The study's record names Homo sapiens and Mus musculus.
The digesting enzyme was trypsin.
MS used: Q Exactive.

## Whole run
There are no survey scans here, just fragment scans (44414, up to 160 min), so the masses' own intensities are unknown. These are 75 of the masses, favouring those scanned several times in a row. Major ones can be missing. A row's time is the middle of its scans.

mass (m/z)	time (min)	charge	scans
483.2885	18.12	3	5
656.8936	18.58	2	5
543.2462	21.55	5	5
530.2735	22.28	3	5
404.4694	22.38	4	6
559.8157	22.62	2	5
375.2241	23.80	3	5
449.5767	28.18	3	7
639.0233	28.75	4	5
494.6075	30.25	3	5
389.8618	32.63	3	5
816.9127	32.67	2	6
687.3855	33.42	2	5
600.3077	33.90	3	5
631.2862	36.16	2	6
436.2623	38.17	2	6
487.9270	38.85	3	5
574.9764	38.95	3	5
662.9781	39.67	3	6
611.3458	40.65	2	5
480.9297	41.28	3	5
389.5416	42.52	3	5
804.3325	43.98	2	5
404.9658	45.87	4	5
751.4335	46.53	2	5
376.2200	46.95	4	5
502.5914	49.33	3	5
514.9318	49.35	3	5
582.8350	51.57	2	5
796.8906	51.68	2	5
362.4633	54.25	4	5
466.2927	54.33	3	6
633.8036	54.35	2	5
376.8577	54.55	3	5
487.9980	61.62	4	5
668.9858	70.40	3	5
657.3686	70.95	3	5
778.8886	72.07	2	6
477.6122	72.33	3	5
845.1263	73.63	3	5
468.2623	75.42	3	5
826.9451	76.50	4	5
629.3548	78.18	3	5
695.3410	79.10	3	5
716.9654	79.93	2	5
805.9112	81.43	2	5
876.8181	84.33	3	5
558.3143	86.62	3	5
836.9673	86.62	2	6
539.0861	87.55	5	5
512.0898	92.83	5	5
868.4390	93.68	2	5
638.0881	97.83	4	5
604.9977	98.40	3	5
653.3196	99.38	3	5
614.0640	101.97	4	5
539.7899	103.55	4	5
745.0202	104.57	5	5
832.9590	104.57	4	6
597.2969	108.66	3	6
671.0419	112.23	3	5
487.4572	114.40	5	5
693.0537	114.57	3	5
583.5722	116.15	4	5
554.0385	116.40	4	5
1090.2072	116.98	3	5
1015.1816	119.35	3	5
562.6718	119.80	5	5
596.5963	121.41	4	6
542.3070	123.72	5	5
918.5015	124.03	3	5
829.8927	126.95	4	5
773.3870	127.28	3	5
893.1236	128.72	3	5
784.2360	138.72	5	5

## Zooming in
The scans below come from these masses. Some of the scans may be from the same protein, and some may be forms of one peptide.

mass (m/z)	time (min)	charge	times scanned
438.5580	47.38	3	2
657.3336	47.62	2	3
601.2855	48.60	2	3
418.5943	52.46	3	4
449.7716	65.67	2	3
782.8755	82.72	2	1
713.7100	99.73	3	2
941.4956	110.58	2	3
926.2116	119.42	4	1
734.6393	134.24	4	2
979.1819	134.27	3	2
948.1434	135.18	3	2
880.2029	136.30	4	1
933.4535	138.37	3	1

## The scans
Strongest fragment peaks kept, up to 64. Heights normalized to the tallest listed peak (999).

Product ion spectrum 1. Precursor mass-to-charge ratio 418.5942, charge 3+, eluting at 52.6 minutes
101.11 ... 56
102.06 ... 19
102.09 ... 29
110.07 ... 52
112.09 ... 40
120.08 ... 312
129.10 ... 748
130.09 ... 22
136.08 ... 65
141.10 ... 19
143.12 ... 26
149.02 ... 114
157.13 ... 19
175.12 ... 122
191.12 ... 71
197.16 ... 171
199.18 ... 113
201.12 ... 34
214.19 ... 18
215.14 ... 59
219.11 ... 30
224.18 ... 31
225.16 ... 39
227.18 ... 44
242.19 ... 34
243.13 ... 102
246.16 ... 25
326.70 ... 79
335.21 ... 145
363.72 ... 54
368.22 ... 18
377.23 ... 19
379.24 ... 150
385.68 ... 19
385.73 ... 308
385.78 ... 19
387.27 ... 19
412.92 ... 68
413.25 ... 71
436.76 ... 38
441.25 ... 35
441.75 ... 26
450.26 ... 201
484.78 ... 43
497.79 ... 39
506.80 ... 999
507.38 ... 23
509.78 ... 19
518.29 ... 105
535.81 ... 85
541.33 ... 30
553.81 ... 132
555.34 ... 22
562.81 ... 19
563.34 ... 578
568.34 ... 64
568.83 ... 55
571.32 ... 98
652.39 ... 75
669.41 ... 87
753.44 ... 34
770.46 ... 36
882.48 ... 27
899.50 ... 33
Labelled peaks: 101.11 (a1), 102.06 (E immonium), 112.09 (R-NH3 immonium), 175.12 (y1), 199.18 (internal II-CO), 214.19 (a2), 215.14 (internal IE-CO), 224.18 (b2-H2O), 225.16 (b2-NH3), 227.18 (internal II), 242.19 (b2), 243.13 (internal IE), 246.16 (y2), 326.70 (y6-NH3²⁺), 335.21 (y6²⁺), 385.73 (y7²⁺), 412.92 (prec-NH3³⁺), 413.25 (prec-NH3³⁺ M+1), 441.25 (y8-H2O²⁺), 450.26 (y8²⁺), 497.79 (y9-H2O²⁺), 506.80 (y9²⁺), 555.34 (y5-NH3), 563.34 (y10²⁺), 568.34 (b5-NH3), 652.39 (y6-NH3), 669.41 (y6), 753.44 (y7-NH3), 770.46 (y7), 882.48 (y8-NH3), 899.50 (y8)
Proposed peptide: KIIETPGIRAR (prob. 0.99)
Protein: Leucine-rich PPR motif-containing protein, mitochondrial (LRPPRC, P42704)

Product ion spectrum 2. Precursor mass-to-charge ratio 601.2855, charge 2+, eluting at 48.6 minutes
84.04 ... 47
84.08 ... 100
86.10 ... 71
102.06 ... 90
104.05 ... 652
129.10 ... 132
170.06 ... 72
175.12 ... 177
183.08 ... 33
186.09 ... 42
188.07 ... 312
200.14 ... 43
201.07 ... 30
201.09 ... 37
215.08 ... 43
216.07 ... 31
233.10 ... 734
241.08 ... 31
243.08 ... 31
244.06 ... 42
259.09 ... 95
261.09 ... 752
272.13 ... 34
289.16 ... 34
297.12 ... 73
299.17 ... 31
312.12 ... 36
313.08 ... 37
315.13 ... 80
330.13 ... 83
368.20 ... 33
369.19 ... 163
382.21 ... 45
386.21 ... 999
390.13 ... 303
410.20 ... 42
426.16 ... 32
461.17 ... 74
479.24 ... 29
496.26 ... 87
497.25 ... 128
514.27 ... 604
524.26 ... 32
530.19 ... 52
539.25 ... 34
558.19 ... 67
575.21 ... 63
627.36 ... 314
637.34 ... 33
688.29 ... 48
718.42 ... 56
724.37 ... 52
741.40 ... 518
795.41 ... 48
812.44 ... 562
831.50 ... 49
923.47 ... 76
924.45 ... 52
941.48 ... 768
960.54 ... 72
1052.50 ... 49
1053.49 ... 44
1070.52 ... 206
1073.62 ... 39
Labelled peaks: 84.04 (E-H2O immonium), 86.10 (L/I immonium), 102.06 (E immonium), 104.05 (M immonium), 175.12 (y1), 183.08 (internal EA-H2O), 186.09 (internal AN), 201.09 (internal EA), 233.10 (a2), 241.08 (internal EE-H2O), 243.08 (b2-H2O), 259.09 (internal EE), 261.09 (b2), 272.13 (y2-NH3), 289.16 (y2), 297.12 (internal EAN-H2O), 299.17 (internal ANI), 312.12 (internal EEA-H2O), 315.13 (internal EAN), 330.13 (internal EEA), 368.20 (y3-H2O), 369.19 (y3-NH3), 386.21 (y3), 390.13 (b3), 461.17 (b4), 496.26 (y4-H2O), 497.25 (y4-NH3), 514.27 (y4), 558.19 (b5-NH3), 575.21 (b5), 627.36 (y5), 688.29 (b6), 724.37 (y6-NH3), 741.40 (y6), 795.41 (y7-NH3), 812.44 (y7), 923.47 (y8-H2O), 924.45 (y8-NH3), 941.48 (y8), 1052.50 (y9-H2O), 1053.49 (y9-NH3), 1070.52 (y9)
Proposed peptide: MEEANIQPNR (prob. 0.99)
Protein: Leucine-rich PPR motif-containing protein, mitochondrial (LRPPRC, P42704)

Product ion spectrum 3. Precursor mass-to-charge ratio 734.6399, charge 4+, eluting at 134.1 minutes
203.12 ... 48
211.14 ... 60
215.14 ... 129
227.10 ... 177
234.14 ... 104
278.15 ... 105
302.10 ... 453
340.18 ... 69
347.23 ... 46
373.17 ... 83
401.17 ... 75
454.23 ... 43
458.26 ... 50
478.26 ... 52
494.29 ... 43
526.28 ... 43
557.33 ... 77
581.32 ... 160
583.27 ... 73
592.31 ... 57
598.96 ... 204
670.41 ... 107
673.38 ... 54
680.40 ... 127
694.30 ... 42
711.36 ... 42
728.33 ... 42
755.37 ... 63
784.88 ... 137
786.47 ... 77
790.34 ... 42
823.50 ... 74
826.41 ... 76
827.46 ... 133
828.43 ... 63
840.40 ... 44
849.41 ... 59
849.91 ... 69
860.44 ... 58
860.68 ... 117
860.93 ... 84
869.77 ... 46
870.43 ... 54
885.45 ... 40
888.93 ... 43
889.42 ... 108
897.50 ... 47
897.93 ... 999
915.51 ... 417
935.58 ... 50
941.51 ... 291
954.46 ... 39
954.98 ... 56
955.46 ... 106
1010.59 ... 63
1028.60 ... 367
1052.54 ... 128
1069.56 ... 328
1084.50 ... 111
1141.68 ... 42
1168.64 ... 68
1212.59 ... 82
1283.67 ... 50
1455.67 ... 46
Labelled peaks: 211.14 (internal IP), 227.10 (internal PE), 278.15 (y2), 340.18 (internal IPE), 454.23 (internal PELN), 458.26 (b9²⁺), 478.26 (y4), 583.27 (internal PELNE), 592.31 (y5), 598.96 (y15³⁺), 673.38 (b7), 711.36 (internal PELNEK), 728.33 (y12²⁺), 755.37 (y6), 784.88 (y13²⁺), 786.47 (b8), 826.41 (y7), 840.40 (y14-H2O²⁺), 849.41 (y14²⁺), 849.91 (y14²⁺ M+1), 888.93 (y15-H2O²⁺), 889.42 (y15-NH3²⁺), 897.50 (b9-H2O), 897.93 (y15²⁺), 915.51 (b9), 954.46 (y16²⁺), 955.46 (y8), 1010.59 (b10-H2O), 1028.60 (b10), 1084.50 (y9), 1141.68 (b11), 1212.59 (y10), 1455.67 (y12)
Proposed peptide: ASTVKSVLELIPELNEKEEAYNSLMK (prob. 0.99)
Protein: Leucine-rich PPR motif-containing protein, mitochondrial (LRPPRC, P42704)

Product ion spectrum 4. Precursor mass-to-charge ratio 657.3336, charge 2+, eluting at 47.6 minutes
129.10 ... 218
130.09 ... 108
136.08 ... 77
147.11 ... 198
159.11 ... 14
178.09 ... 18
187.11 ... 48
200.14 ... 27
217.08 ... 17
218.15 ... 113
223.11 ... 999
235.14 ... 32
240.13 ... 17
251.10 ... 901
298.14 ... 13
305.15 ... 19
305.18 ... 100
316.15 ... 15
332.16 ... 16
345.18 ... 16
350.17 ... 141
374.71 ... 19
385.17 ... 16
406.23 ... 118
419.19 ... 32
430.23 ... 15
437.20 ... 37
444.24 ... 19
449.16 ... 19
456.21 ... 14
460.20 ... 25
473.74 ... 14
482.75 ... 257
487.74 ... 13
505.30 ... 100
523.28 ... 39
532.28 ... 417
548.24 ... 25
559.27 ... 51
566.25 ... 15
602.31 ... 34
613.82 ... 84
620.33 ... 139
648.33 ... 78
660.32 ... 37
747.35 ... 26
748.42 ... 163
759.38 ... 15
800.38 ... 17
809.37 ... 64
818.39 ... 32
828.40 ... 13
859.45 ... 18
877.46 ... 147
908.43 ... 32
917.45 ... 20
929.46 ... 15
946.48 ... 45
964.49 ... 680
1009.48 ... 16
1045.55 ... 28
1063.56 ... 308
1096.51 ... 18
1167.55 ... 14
Labelled peaks: 129.10 (y1-H2O), 130.09 (y1-NH3), 136.08 (Y immonium), 147.11 (y1), 159.11 (internal VS-CO), 187.11 (internal VS), 200.14 (y2-H2O), 217.08 (internal SE), 218.15 (y2), 223.11 (a2), 251.10 (b2), 298.14 (internal VSE-H2O), 305.18 (y3), 316.15 (internal VSE), 332.16 (b3-H2O), 345.18 (internal SEK), 350.17 (b3), 374.71 (y7²⁺), 406.23 (y4), 419.19 (b4-H2O), 430.23 (y8-H2O²⁺), 437.20 (b4), 444.24 (internal VSEK), 460.20 (internal SEKD), 473.74 (y9-H2O²⁺), 482.75 (y9²⁺), 505.30 (y5), 523.28 (y10-H2O²⁺), 532.28 (y10²⁺), 548.24 (b5-H2O), 566.25 (b5), 602.31 (y6-H2O), 613.82 (y11²⁺), 620.33 (y6), 648.33 (prec-H2O²⁺), 748.42 (y7), 809.37 (b7), 859.45 (y8-H2O), 877.46 (y8), 908.43 (b8), 946.48 (y9-H2O), 964.49 (y9), 1009.48 (b9), 1045.55 (y10-H2O), 1063.56 (y10), 1096.51 (b10), 1167.55 (b11)
Proposed peptide: SYVSEKDVTSAK (prob. 0.99)
Protein: Leucine-rich PPR motif-containing protein, mitochondrial (LRPPRC, P42704)

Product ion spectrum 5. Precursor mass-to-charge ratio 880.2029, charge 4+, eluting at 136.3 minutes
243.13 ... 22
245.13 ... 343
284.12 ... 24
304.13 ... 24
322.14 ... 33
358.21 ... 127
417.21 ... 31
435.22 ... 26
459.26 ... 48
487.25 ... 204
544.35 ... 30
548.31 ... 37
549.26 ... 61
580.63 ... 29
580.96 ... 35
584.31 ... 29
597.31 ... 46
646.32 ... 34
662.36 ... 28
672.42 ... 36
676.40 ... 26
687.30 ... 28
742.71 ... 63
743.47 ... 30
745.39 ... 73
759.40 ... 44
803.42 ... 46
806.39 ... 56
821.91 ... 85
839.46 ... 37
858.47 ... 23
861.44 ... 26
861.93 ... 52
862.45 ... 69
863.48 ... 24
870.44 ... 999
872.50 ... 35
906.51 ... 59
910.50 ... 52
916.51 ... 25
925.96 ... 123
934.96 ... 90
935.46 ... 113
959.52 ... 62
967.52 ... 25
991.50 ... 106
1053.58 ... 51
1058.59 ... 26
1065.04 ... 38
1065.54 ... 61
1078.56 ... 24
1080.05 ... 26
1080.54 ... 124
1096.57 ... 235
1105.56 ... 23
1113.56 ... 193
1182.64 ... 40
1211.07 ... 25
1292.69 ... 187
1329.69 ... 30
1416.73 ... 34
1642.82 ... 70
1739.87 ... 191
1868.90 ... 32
Labelled peaks: 243.13 (internal IE), 245.13 (internal PF), 284.12 (internal GEP), 304.13 (b3-H2O), 322.14 (b3), 358.21 (internal PFI), 417.21 (b4-H2O), 435.22 (b4), 487.25 (internal PFIE), 544.35 (y4), 548.31 (b5), 580.63 (y14³⁺), 580.96 (y14³⁺ M+1), 584.31 (internal PFIEP), 597.31 (b11²⁺), 672.42 (y5), 676.40 (b6), 687.30 (internal PPESFE), 742.71 (y18³⁺), 821.91 (y13²⁺), 839.46 (b7), 861.44 (y14-H2O²⁺), 861.93 (y14-NH3²⁺), 870.44 (y14²⁺), 906.51 (y7), 910.50 (b8), 925.96 (y15-H2O²⁺), 934.96 (y15²⁺), 935.46 (y15²⁺ M+1), 967.52 (b9), 991.50 (y16²⁺), 1053.58 (y8), 1065.04 (y17²⁺), 1065.54 (y17²⁺ M+1), 1078.56 (b10-H2O), 1096.57 (b10), 1113.56 (y18²⁺), 1292.69 (b12), 1329.69 (y10), 1416.73 (y11), 1642.82 (y13), 1739.87 (y14), 1868.90 (y15)
Proposed peptide: YASLLKYAGEPVPFIEPPESFEFYAQQLRK (prob. 0.99)
Protein: Leucine-rich PPR motif-containing protein, mitochondrial (LRPPRC, P42704)

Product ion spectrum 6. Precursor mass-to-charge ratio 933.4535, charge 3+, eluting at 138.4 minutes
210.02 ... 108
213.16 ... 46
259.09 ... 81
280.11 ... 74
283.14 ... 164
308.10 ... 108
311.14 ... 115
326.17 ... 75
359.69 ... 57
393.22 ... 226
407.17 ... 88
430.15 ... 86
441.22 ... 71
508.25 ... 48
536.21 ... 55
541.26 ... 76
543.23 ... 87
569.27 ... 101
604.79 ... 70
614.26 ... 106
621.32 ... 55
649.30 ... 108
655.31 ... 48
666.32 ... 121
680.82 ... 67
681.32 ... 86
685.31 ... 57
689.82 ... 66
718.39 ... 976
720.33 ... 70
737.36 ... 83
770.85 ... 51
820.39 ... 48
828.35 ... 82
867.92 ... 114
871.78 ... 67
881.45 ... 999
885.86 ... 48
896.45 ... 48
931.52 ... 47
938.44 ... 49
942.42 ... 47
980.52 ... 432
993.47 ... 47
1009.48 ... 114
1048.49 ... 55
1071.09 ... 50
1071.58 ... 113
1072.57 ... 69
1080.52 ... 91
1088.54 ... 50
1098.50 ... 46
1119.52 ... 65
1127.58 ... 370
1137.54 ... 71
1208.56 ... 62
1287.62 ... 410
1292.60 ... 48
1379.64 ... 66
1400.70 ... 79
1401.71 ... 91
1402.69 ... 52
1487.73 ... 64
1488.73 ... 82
Labelled peaks: no assignments
Proposed peptide: unassigned

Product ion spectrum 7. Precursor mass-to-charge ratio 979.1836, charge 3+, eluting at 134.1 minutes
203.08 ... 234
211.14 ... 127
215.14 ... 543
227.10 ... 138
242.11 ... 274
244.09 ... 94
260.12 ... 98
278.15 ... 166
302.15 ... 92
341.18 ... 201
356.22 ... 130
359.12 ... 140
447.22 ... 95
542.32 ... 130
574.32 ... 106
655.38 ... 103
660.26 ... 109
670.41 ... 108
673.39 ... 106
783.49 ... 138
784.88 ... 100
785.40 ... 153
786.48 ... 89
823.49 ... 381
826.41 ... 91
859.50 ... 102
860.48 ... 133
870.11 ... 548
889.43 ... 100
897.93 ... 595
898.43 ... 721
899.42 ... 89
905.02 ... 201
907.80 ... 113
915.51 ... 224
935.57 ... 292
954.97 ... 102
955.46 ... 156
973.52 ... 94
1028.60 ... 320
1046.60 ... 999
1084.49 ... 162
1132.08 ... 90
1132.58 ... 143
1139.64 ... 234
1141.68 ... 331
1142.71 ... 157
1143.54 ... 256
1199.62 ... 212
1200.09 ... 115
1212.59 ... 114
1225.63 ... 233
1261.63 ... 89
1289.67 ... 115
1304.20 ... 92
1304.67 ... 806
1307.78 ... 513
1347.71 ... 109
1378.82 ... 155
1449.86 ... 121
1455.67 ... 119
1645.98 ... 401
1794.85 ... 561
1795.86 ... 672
Same neutral mass as scan 3, in a different charge state and at about the same time. Shared peaks include that scan's y2, y7, y8, y9, y10, y12, y13²⁺ and y15²⁺.
Labelled peaks: 242.11 (b3-H2O), 260.12 (b3), 278.15 (y2), 341.18 (b4-H2O), 356.22 (internal LEL), 574.32 (b6), 655.38 (b7-H2O), 673.39 (b7), 784.88 (y13²⁺), 786.48 (b8), 826.41 (y7), 889.43 (y15-NH3²⁺), 897.93 (y15²⁺), 898.43 (y15²⁺ M+1), 915.51 (b9), 955.46 (y8), 1028.60 (b10), 1084.49 (y9), 1132.08 (y19²⁺), 1132.58 (y19²⁺ M+1), 1141.68 (b11), 1212.59 (y10), 1455.67 (y12), 1794.85 (y15), 1795.86 (y15 M+1)
Proposed peptide: ASTVKSVLELIPELNEKEEAYNSLMK (prob. 0.99)
Protein: Leucine-rich PPR motif-containing protein, mitochondrial (LRPPRC, P42704)
Further peaks fit a co-eluting peptide: MAVDQDWPSVYPVAAPFKPSAVPLPVR, charge 3, m/z 979.85; its peaks: 203.08 (b2), 302.15 (b3), 660.26 (b6), 935.57 (y9), 1307.78 (y12), 1378.82 (y13), 1449.86 (y14), 1645.98 (y16)

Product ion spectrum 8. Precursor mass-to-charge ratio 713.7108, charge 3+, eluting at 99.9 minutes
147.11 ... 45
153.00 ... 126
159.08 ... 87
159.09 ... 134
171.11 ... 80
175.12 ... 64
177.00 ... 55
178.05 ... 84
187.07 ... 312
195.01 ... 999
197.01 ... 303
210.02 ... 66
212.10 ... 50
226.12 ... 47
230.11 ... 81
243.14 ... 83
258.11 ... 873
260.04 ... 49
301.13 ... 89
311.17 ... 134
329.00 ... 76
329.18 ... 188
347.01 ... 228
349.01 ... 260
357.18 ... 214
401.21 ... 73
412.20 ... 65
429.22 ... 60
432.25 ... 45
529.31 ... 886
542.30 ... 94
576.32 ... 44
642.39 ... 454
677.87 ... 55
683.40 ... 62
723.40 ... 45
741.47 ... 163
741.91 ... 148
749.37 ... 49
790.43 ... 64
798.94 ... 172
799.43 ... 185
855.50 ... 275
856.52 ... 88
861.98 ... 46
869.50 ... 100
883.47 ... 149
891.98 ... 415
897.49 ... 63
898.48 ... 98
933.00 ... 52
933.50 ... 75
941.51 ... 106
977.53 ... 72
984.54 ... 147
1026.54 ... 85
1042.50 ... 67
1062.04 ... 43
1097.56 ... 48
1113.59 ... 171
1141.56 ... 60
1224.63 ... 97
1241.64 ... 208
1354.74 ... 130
Labelled peaks: 147.11 (y1), 159.08 (a2), 159.09 (W immonium), 171.11 (internal AV), 187.07 (b2), 230.11 (a3), 243.14 (internal NK), 258.11 (b3), 301.13 (internal WN), 329.18 (a4), 357.18 (b4), 429.22 (internal WNK), 432.25 (y3), 529.31 (y4), 542.30 (internal WNKI), 642.39 (y5), 677.87 (y11²⁺), 741.47 (y6), 741.91 (y12²⁺), 749.37 (b13²⁺), 790.43 (y13-NH3²⁺), 798.94 (y13²⁺), 799.43 (y13²⁺ M+1), 855.50 (y7), 883.47 (y14-NH3²⁺), 891.98 (y14²⁺), 898.48 (b8), 933.00 (y15-NH3²⁺), 933.50 (y15-NH3²⁺ M+1), 941.51 (y15²⁺), 984.54 (y8), 1026.54 (b9), 1113.59 (y9), 1224.63 (y10-NH3), 1241.64 (y10), 1354.74 (y11)
Proposed peptide: ADAVWNKIQEENVIPREK (prob. 0.99)
Protein: Leucine-rich PPR motif-containing protein, mitochondrial (LRPPRC, P42704)

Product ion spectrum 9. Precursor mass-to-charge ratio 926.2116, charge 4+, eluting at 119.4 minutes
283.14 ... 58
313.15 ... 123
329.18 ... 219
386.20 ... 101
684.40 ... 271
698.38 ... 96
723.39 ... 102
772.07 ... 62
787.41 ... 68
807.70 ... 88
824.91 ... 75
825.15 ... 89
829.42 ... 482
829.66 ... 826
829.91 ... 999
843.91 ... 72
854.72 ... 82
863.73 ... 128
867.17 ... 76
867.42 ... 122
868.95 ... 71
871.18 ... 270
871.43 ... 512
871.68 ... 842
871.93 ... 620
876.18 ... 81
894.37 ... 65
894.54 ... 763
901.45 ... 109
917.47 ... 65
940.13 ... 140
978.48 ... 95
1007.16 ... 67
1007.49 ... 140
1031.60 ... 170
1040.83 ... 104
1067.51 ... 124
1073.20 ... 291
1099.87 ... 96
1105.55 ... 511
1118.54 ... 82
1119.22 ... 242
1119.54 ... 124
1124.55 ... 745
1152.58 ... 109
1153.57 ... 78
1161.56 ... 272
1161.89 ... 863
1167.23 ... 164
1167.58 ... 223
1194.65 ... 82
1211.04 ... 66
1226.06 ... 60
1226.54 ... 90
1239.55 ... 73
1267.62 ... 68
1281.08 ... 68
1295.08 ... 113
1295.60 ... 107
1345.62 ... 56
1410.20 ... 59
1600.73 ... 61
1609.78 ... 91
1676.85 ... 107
Labelled peaks: 684.40 (y6), 723.39 (y12²⁺), 787.41 (y14²⁺), 868.95 (y15²⁺), 894.54 (y8), 1031.60 (y9)
Proposed peptide: TEQGPPSSEYIFERESKYGAHNYHPLPVALER (prob. 0.60); else other (prob. 0.40)
Protein: Ornithine aminotransferase, mitochondrial (Oat, P29758, Mus musculus), if the peptide is right

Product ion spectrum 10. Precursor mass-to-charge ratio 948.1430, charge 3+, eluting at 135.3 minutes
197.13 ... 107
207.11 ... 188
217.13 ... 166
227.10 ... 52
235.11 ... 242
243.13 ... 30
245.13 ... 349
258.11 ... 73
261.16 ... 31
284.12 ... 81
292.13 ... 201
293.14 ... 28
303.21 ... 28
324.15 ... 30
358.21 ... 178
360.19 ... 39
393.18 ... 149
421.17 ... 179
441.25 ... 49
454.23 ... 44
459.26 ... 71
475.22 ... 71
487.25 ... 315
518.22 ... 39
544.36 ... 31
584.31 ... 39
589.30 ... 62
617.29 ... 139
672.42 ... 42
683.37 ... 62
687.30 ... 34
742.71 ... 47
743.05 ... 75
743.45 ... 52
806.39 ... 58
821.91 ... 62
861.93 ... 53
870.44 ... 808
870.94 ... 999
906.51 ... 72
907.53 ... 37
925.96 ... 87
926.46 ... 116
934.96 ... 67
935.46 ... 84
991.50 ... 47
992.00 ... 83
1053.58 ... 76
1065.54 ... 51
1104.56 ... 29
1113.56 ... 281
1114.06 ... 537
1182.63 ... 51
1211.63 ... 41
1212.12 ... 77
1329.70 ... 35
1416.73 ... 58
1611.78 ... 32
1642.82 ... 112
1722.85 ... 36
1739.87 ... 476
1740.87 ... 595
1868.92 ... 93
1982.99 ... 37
Compared with scan 5, this peptide measures about 675.38 Da lighter. Recurring here: scan 5's y13, y13²⁺, y14, y14²⁺, y15, y15²⁺, y16²⁺ and y18²⁺.
Labelled peaks: 197.13 (internal PV), 207.11 (a2), 217.13 (internal PF-CO), 227.10 (internal EP), 235.11 (b2), 243.13 (internal IE), 245.13 (internal PF), 258.11 (internal AGE), 261.16 (internal FI), 284.12 (internal GEP), 292.13 (b3), 303.21 (y2), 324.15 (internal EPP), 358.21 (internal PFI), 393.18 (a4), 421.17 (b4), 441.25 (internal PVPF), 487.25 (internal PFIE), 518.22 (b5), 544.36 (y4), 584.31 (internal PFIEP), 589.30 (a6), 617.29 (b6), 672.42 (y5), 683.37 (internal PVPFIE), 687.30 (internal PPESFE), 743.45 (y6), 821.91 (y13²⁺), 861.93 (y14-NH3²⁺), 870.44 (y14²⁺), 870.94 (y14²⁺ M+1), 906.51 (y7), 925.96 (y15-H2O²⁺), 926.46 (y15-H2O²⁺ M+1), 934.96 (y15²⁺), 935.46 (y15²⁺ M+1), 991.50 (y16²⁺), 992.00 (y16²⁺ M+1), 1053.58 (y8), 1104.56 (y18-H2O²⁺), 1113.56 (y18²⁺), 1114.06 (y18²⁺ M+1), 1182.63 (y9), 1211.63 (y20²⁺), 1212.12 (y20²⁺ M+1), 1329.70 (y10), 1416.73 (y11), 1642.82 (y13), 1722.85 (y14-NH3), 1739.87 (y14), 1740.87 (y14 M+1), 1868.92 (y15)
Proposed peptide: YAGEPVPFIEPPESFEFYAQQLRK (prob. 0.99)
Protein: Leucine-rich PPR motif-containing protein, mitochondrial (LRPPRC, P42704)

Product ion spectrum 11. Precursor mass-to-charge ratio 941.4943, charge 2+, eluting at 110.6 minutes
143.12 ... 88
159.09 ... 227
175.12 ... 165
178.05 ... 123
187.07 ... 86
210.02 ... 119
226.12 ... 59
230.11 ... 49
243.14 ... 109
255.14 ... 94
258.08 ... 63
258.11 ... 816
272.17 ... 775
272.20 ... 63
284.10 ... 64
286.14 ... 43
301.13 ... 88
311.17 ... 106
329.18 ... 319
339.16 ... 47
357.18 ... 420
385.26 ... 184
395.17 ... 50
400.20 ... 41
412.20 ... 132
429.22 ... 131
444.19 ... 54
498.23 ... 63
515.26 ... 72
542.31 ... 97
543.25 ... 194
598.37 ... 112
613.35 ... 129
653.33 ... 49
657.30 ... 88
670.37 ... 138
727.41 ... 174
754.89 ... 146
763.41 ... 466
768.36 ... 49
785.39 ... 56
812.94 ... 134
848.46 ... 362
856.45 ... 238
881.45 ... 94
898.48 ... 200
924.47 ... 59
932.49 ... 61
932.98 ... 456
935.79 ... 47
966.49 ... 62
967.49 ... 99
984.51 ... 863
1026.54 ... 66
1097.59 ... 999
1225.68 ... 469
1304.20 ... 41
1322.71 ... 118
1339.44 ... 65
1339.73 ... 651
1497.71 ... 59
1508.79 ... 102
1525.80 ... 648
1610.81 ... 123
Relative to scan 8, this peptide measures about 257.14 Da lighter. The peaks in common include scan 8's b2, b3, b4, b8 and b9. Moved by the same mass: that scan's y3 to 175.12 (y1 here), y4 to 272.17 (y2 here), y5 to 385.26 (y3 here), y7 to 598.37 (y5 here), y8 to 727.41 (y6 here).
Labelled peaks: 159.09 (W immonium), 175.12 (y1), 187.07 (b2), 230.11 (a3), 243.14 (internal NK), 255.14 (y2-NH3), 258.11 (b3), 272.17 (y2), 301.13 (internal WN), 329.18 (a4), 339.16 (b4-H2O), 357.18 (b4), 385.26 (y3), 400.20 (internal VWN), 429.22 (internal WNK), 515.26 (a5), 542.31 (internal WNKI), 543.25 (b5), 598.37 (y5), 613.35 (y10²⁺), 657.30 (b6), 670.37 (y11²⁺), 727.41 (y6), 754.89 (y12-NH3²⁺), 763.41 (y12²⁺), 768.36 (b7-NH3), 785.39 (b7), 812.94 (y13²⁺), 848.46 (y14²⁺), 856.45 (y7), 881.45 (b8-NH3), 898.48 (b8), 932.49 (prec-H2O²⁺), 932.98 (prec-NH3²⁺), 967.49 (y8-NH3), 984.51 (y8), 1026.54 (b9), 1097.59 (y9), 1225.68 (y10), 1322.71 (y11-NH3), 1339.73 (y11), 1508.79 (y12-NH3), 1525.80 (y12), 1610.81 (b14)
Proposed peptide: ADAVWNKIQEENVIPR (prob. 0.99)
Protein: Leucine-rich PPR motif-containing protein, mitochondrial (LRPPRC, P42704)

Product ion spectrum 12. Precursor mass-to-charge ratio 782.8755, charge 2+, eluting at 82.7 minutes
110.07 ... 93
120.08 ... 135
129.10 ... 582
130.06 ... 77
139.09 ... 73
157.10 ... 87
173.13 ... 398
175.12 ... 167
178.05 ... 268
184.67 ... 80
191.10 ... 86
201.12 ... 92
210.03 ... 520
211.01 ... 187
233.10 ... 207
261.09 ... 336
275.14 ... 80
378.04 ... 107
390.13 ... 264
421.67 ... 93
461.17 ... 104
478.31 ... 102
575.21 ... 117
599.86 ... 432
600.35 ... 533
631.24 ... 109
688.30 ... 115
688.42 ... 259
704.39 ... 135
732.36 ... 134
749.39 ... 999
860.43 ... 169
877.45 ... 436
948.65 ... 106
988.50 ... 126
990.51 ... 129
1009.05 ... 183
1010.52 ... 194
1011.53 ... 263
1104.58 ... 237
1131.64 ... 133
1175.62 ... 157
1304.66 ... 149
Compared with scan 2, the neutral mass is about 363.18 Da heavier. Recurring here: that scan's b2, b3, b4, b5 and b6. Moved by the same mass: that scan's y3 to 749.39 (y6 here), y4 to 877.45 (y7 here), y6 to 1104.58 (y9 here), y7 to 1175.62 (y10 here), y8 to 1304.66 (y11 here).
Labelled peaks: 233.10 (a2), 261.09 (b2), 390.13 (b3), 461.17 (b4), 575.21 (b5), 688.30 (b6), 749.39 (y6), 860.43 (y7-NH3), 877.45 (y7), 1104.58 (y9), 1175.62 (y10), 1304.66 (y11)
Proposed peptide: MEEANIQPNRVTY (prob. 0.99)
Protein: Leucine-rich PPR motif-containing protein, mitochondrial (LRPPRC, P42704)

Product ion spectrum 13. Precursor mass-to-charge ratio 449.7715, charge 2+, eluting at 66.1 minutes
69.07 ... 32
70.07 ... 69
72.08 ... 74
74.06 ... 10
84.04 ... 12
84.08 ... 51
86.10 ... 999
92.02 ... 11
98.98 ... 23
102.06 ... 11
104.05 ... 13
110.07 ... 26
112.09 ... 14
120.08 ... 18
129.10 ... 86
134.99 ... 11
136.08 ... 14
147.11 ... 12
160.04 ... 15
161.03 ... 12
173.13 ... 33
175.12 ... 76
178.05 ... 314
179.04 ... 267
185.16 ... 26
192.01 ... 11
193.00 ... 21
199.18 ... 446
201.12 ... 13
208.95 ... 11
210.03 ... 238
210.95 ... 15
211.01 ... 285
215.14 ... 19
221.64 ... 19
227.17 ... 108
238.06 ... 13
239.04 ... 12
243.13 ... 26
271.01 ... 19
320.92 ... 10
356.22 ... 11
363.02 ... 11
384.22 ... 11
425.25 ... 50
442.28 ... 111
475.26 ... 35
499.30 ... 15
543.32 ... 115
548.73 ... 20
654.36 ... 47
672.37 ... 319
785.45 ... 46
Labelled peaks: 70.07 (P immonium), 74.06 (T immonium), 84.04 (E-H2O immonium), 86.10 (L/I immonium), 102.06 (E immonium), 112.09 (R-NH3 immonium), 175.12 (y1), 199.18 (a2), 215.14 (internal IE-CO), 221.64 (y4²⁺), 227.17 (b2), 243.13 (internal IE), 356.22 (b3), 384.22 (y7-H2O²⁺), 425.25 (y4-NH3), 442.28 (y4), 543.32 (y5), 654.36 (y6-H2O), 672.37 (y6), 785.45 (y7)
Proposed peptide: IIETPGIR (prob. 0.98)
Protein: Leucine-rich PPR motif-containing protein, mitochondrial (LRPPRC, P42704)

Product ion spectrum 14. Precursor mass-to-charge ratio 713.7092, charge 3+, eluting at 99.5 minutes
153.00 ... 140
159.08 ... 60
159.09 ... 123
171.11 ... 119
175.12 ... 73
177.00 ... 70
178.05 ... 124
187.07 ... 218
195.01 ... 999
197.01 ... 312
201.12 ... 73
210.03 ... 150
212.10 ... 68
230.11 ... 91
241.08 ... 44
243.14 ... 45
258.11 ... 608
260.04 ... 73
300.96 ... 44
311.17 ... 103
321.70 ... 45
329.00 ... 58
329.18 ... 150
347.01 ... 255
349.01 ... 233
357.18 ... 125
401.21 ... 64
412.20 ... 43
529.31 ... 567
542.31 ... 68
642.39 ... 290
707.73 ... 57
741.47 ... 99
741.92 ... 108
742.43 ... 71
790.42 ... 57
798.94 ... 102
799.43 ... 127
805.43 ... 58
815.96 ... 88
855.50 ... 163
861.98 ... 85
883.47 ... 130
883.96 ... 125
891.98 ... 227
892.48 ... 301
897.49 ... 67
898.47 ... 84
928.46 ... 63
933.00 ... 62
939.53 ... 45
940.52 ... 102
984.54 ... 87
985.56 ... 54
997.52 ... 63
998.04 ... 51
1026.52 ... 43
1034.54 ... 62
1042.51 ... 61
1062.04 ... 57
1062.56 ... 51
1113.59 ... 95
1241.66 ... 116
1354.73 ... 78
Same precursor as scan 8 and at about the same time. Shared peaks include scan 8's y7, y8, y9, y10, y11, y12²⁺, y13²⁺ and y14²⁺.
Labelled peaks: 159.08 (a2), 159.09 (W immonium), 171.11 (internal AV), 187.07 (b2), 230.11 (a3), 243.14 (internal NK), 258.11 (b3), 321.70 (y5²⁺), 329.18 (a4), 357.18 (b4), 529.31 (y4), 542.31 (internal WNKI), 642.39 (y5), 741.47 (y6), 741.92 (y12²⁺), 790.42 (y13-NH3²⁺), 798.94 (y13²⁺), 855.50 (y7), 883.47 (y14-NH3²⁺), 891.98 (y14²⁺), 892.48 (y14²⁺ M+1), 898.47 (b8), 933.00 (y15-NH3²⁺), 984.54 (y8), 1034.54 (y17²⁺), 1113.59 (y9), 1241.66 (y10), 1354.73 (y11)
Proposed peptide: ADAVWNKIQEENVIPREK (prob. 0.99)
Protein: Leucine-rich PPR motif-containing protein, mitochondrial (LRPPRC, P42704)

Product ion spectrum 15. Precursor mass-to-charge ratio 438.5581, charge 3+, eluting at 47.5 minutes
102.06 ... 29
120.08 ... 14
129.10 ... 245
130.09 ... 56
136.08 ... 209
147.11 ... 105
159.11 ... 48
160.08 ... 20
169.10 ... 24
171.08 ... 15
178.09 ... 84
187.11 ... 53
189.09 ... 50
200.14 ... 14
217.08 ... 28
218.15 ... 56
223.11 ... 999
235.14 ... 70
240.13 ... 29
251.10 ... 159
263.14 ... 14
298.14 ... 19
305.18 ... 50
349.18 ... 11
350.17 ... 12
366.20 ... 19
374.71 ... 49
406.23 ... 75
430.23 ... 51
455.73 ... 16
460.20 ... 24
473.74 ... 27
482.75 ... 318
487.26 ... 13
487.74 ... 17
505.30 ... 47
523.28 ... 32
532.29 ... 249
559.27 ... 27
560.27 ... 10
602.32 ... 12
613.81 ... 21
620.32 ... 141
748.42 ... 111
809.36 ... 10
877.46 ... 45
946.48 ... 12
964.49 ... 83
The same neutral mass as scan 4, in a different charge state and at about the same time. The peaks in common include that scan's y6, y7, y7²⁺, y8, y9, y9²⁺, y10²⁺ and y11²⁺.
Labelled peaks: 102.06 (E immonium), 129.10 (y1-H2O), 130.09 (y1-NH3), 136.08 (Y immonium), 147.11 (y1), 159.11 (internal VS-CO), 169.10 (internal VS-H2O), 171.08 (internal TS-H2O), 187.11 (internal VS), 189.09 (internal TS), 200.14 (y2-H2O), 217.08 (internal SE), 218.15 (y2), 223.11 (a2), 235.14 (internal YV-CO), 251.10 (b2), 263.14 (internal YV), 305.18 (y3), 350.17 (b3), 366.20 (y7-NH3²⁺), 374.71 (y7²⁺), 406.23 (y4), 430.23 (y8-H2O²⁺), 460.20 (internal SEKD), 473.74 (y9-H2O²⁺), 482.75 (y9²⁺), 505.30 (y5), 523.28 (y10-H2O²⁺), 532.29 (y10²⁺), 602.32 (y6-H2O), 613.81 (y11²⁺), 620.32 (y6), 748.42 (y7), 809.36 (b7), 877.46 (y8), 946.48 (y9-H2O), 964.49 (y9)
Proposed peptide: SYVSEKDVTSAK (prob. 0.99)
Protein: Leucine-rich PPR motif-containing protein, mitochondrial (LRPPRC, P42704)

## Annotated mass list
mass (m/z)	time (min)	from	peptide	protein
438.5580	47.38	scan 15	SYVSEKDVTSAK	LRPPRC
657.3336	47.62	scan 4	SYVSEKDVTSAK	LRPPRC
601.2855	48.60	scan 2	MEEANIQPNR	LRPPRC
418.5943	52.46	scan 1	KIIETPGIRAR	LRPPRC
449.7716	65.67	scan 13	IIETPGIR	LRPPRC
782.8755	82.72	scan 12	MEEANIQPNRVTY	LRPPRC
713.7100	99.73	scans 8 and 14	ADAVWNKIQEENVIPREK	LRPPRC
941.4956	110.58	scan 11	ADAVWNKIQEENVIPR	LRPPRC
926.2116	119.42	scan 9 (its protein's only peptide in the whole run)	TEQGPPSSEYIFERESKYGAHNYHPLPVALER (uncertain)	Oat, if the peptide is right (rests on one peptide)
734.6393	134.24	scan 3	ASTVKSVLELIPELNEKEEAYNSLMK	LRPPRC
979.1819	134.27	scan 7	ASTVKSVLELIPELNEKEEAYNSLMK	LRPPRC
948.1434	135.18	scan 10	YAGEPVPFIEPPESFEFYAQQLRK	LRPPRC
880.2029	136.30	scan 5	YASLLKYAGEPVPFIEPPESFEFYAQQLRK	LRPPRC
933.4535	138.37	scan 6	unknown	-

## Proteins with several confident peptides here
- Scans 1, 2, 3, 4, 5, 7, 8, 10, 11, 12, 13, 14 and 15: 10 peptides of Leucine-rich PPR motif-containing protein, mitochondrial (LRPPRC, P42704). These scans cover residues 188-200, 909-919, 974-991, 1301-1338 and 1359-1388 of its 1394 residues.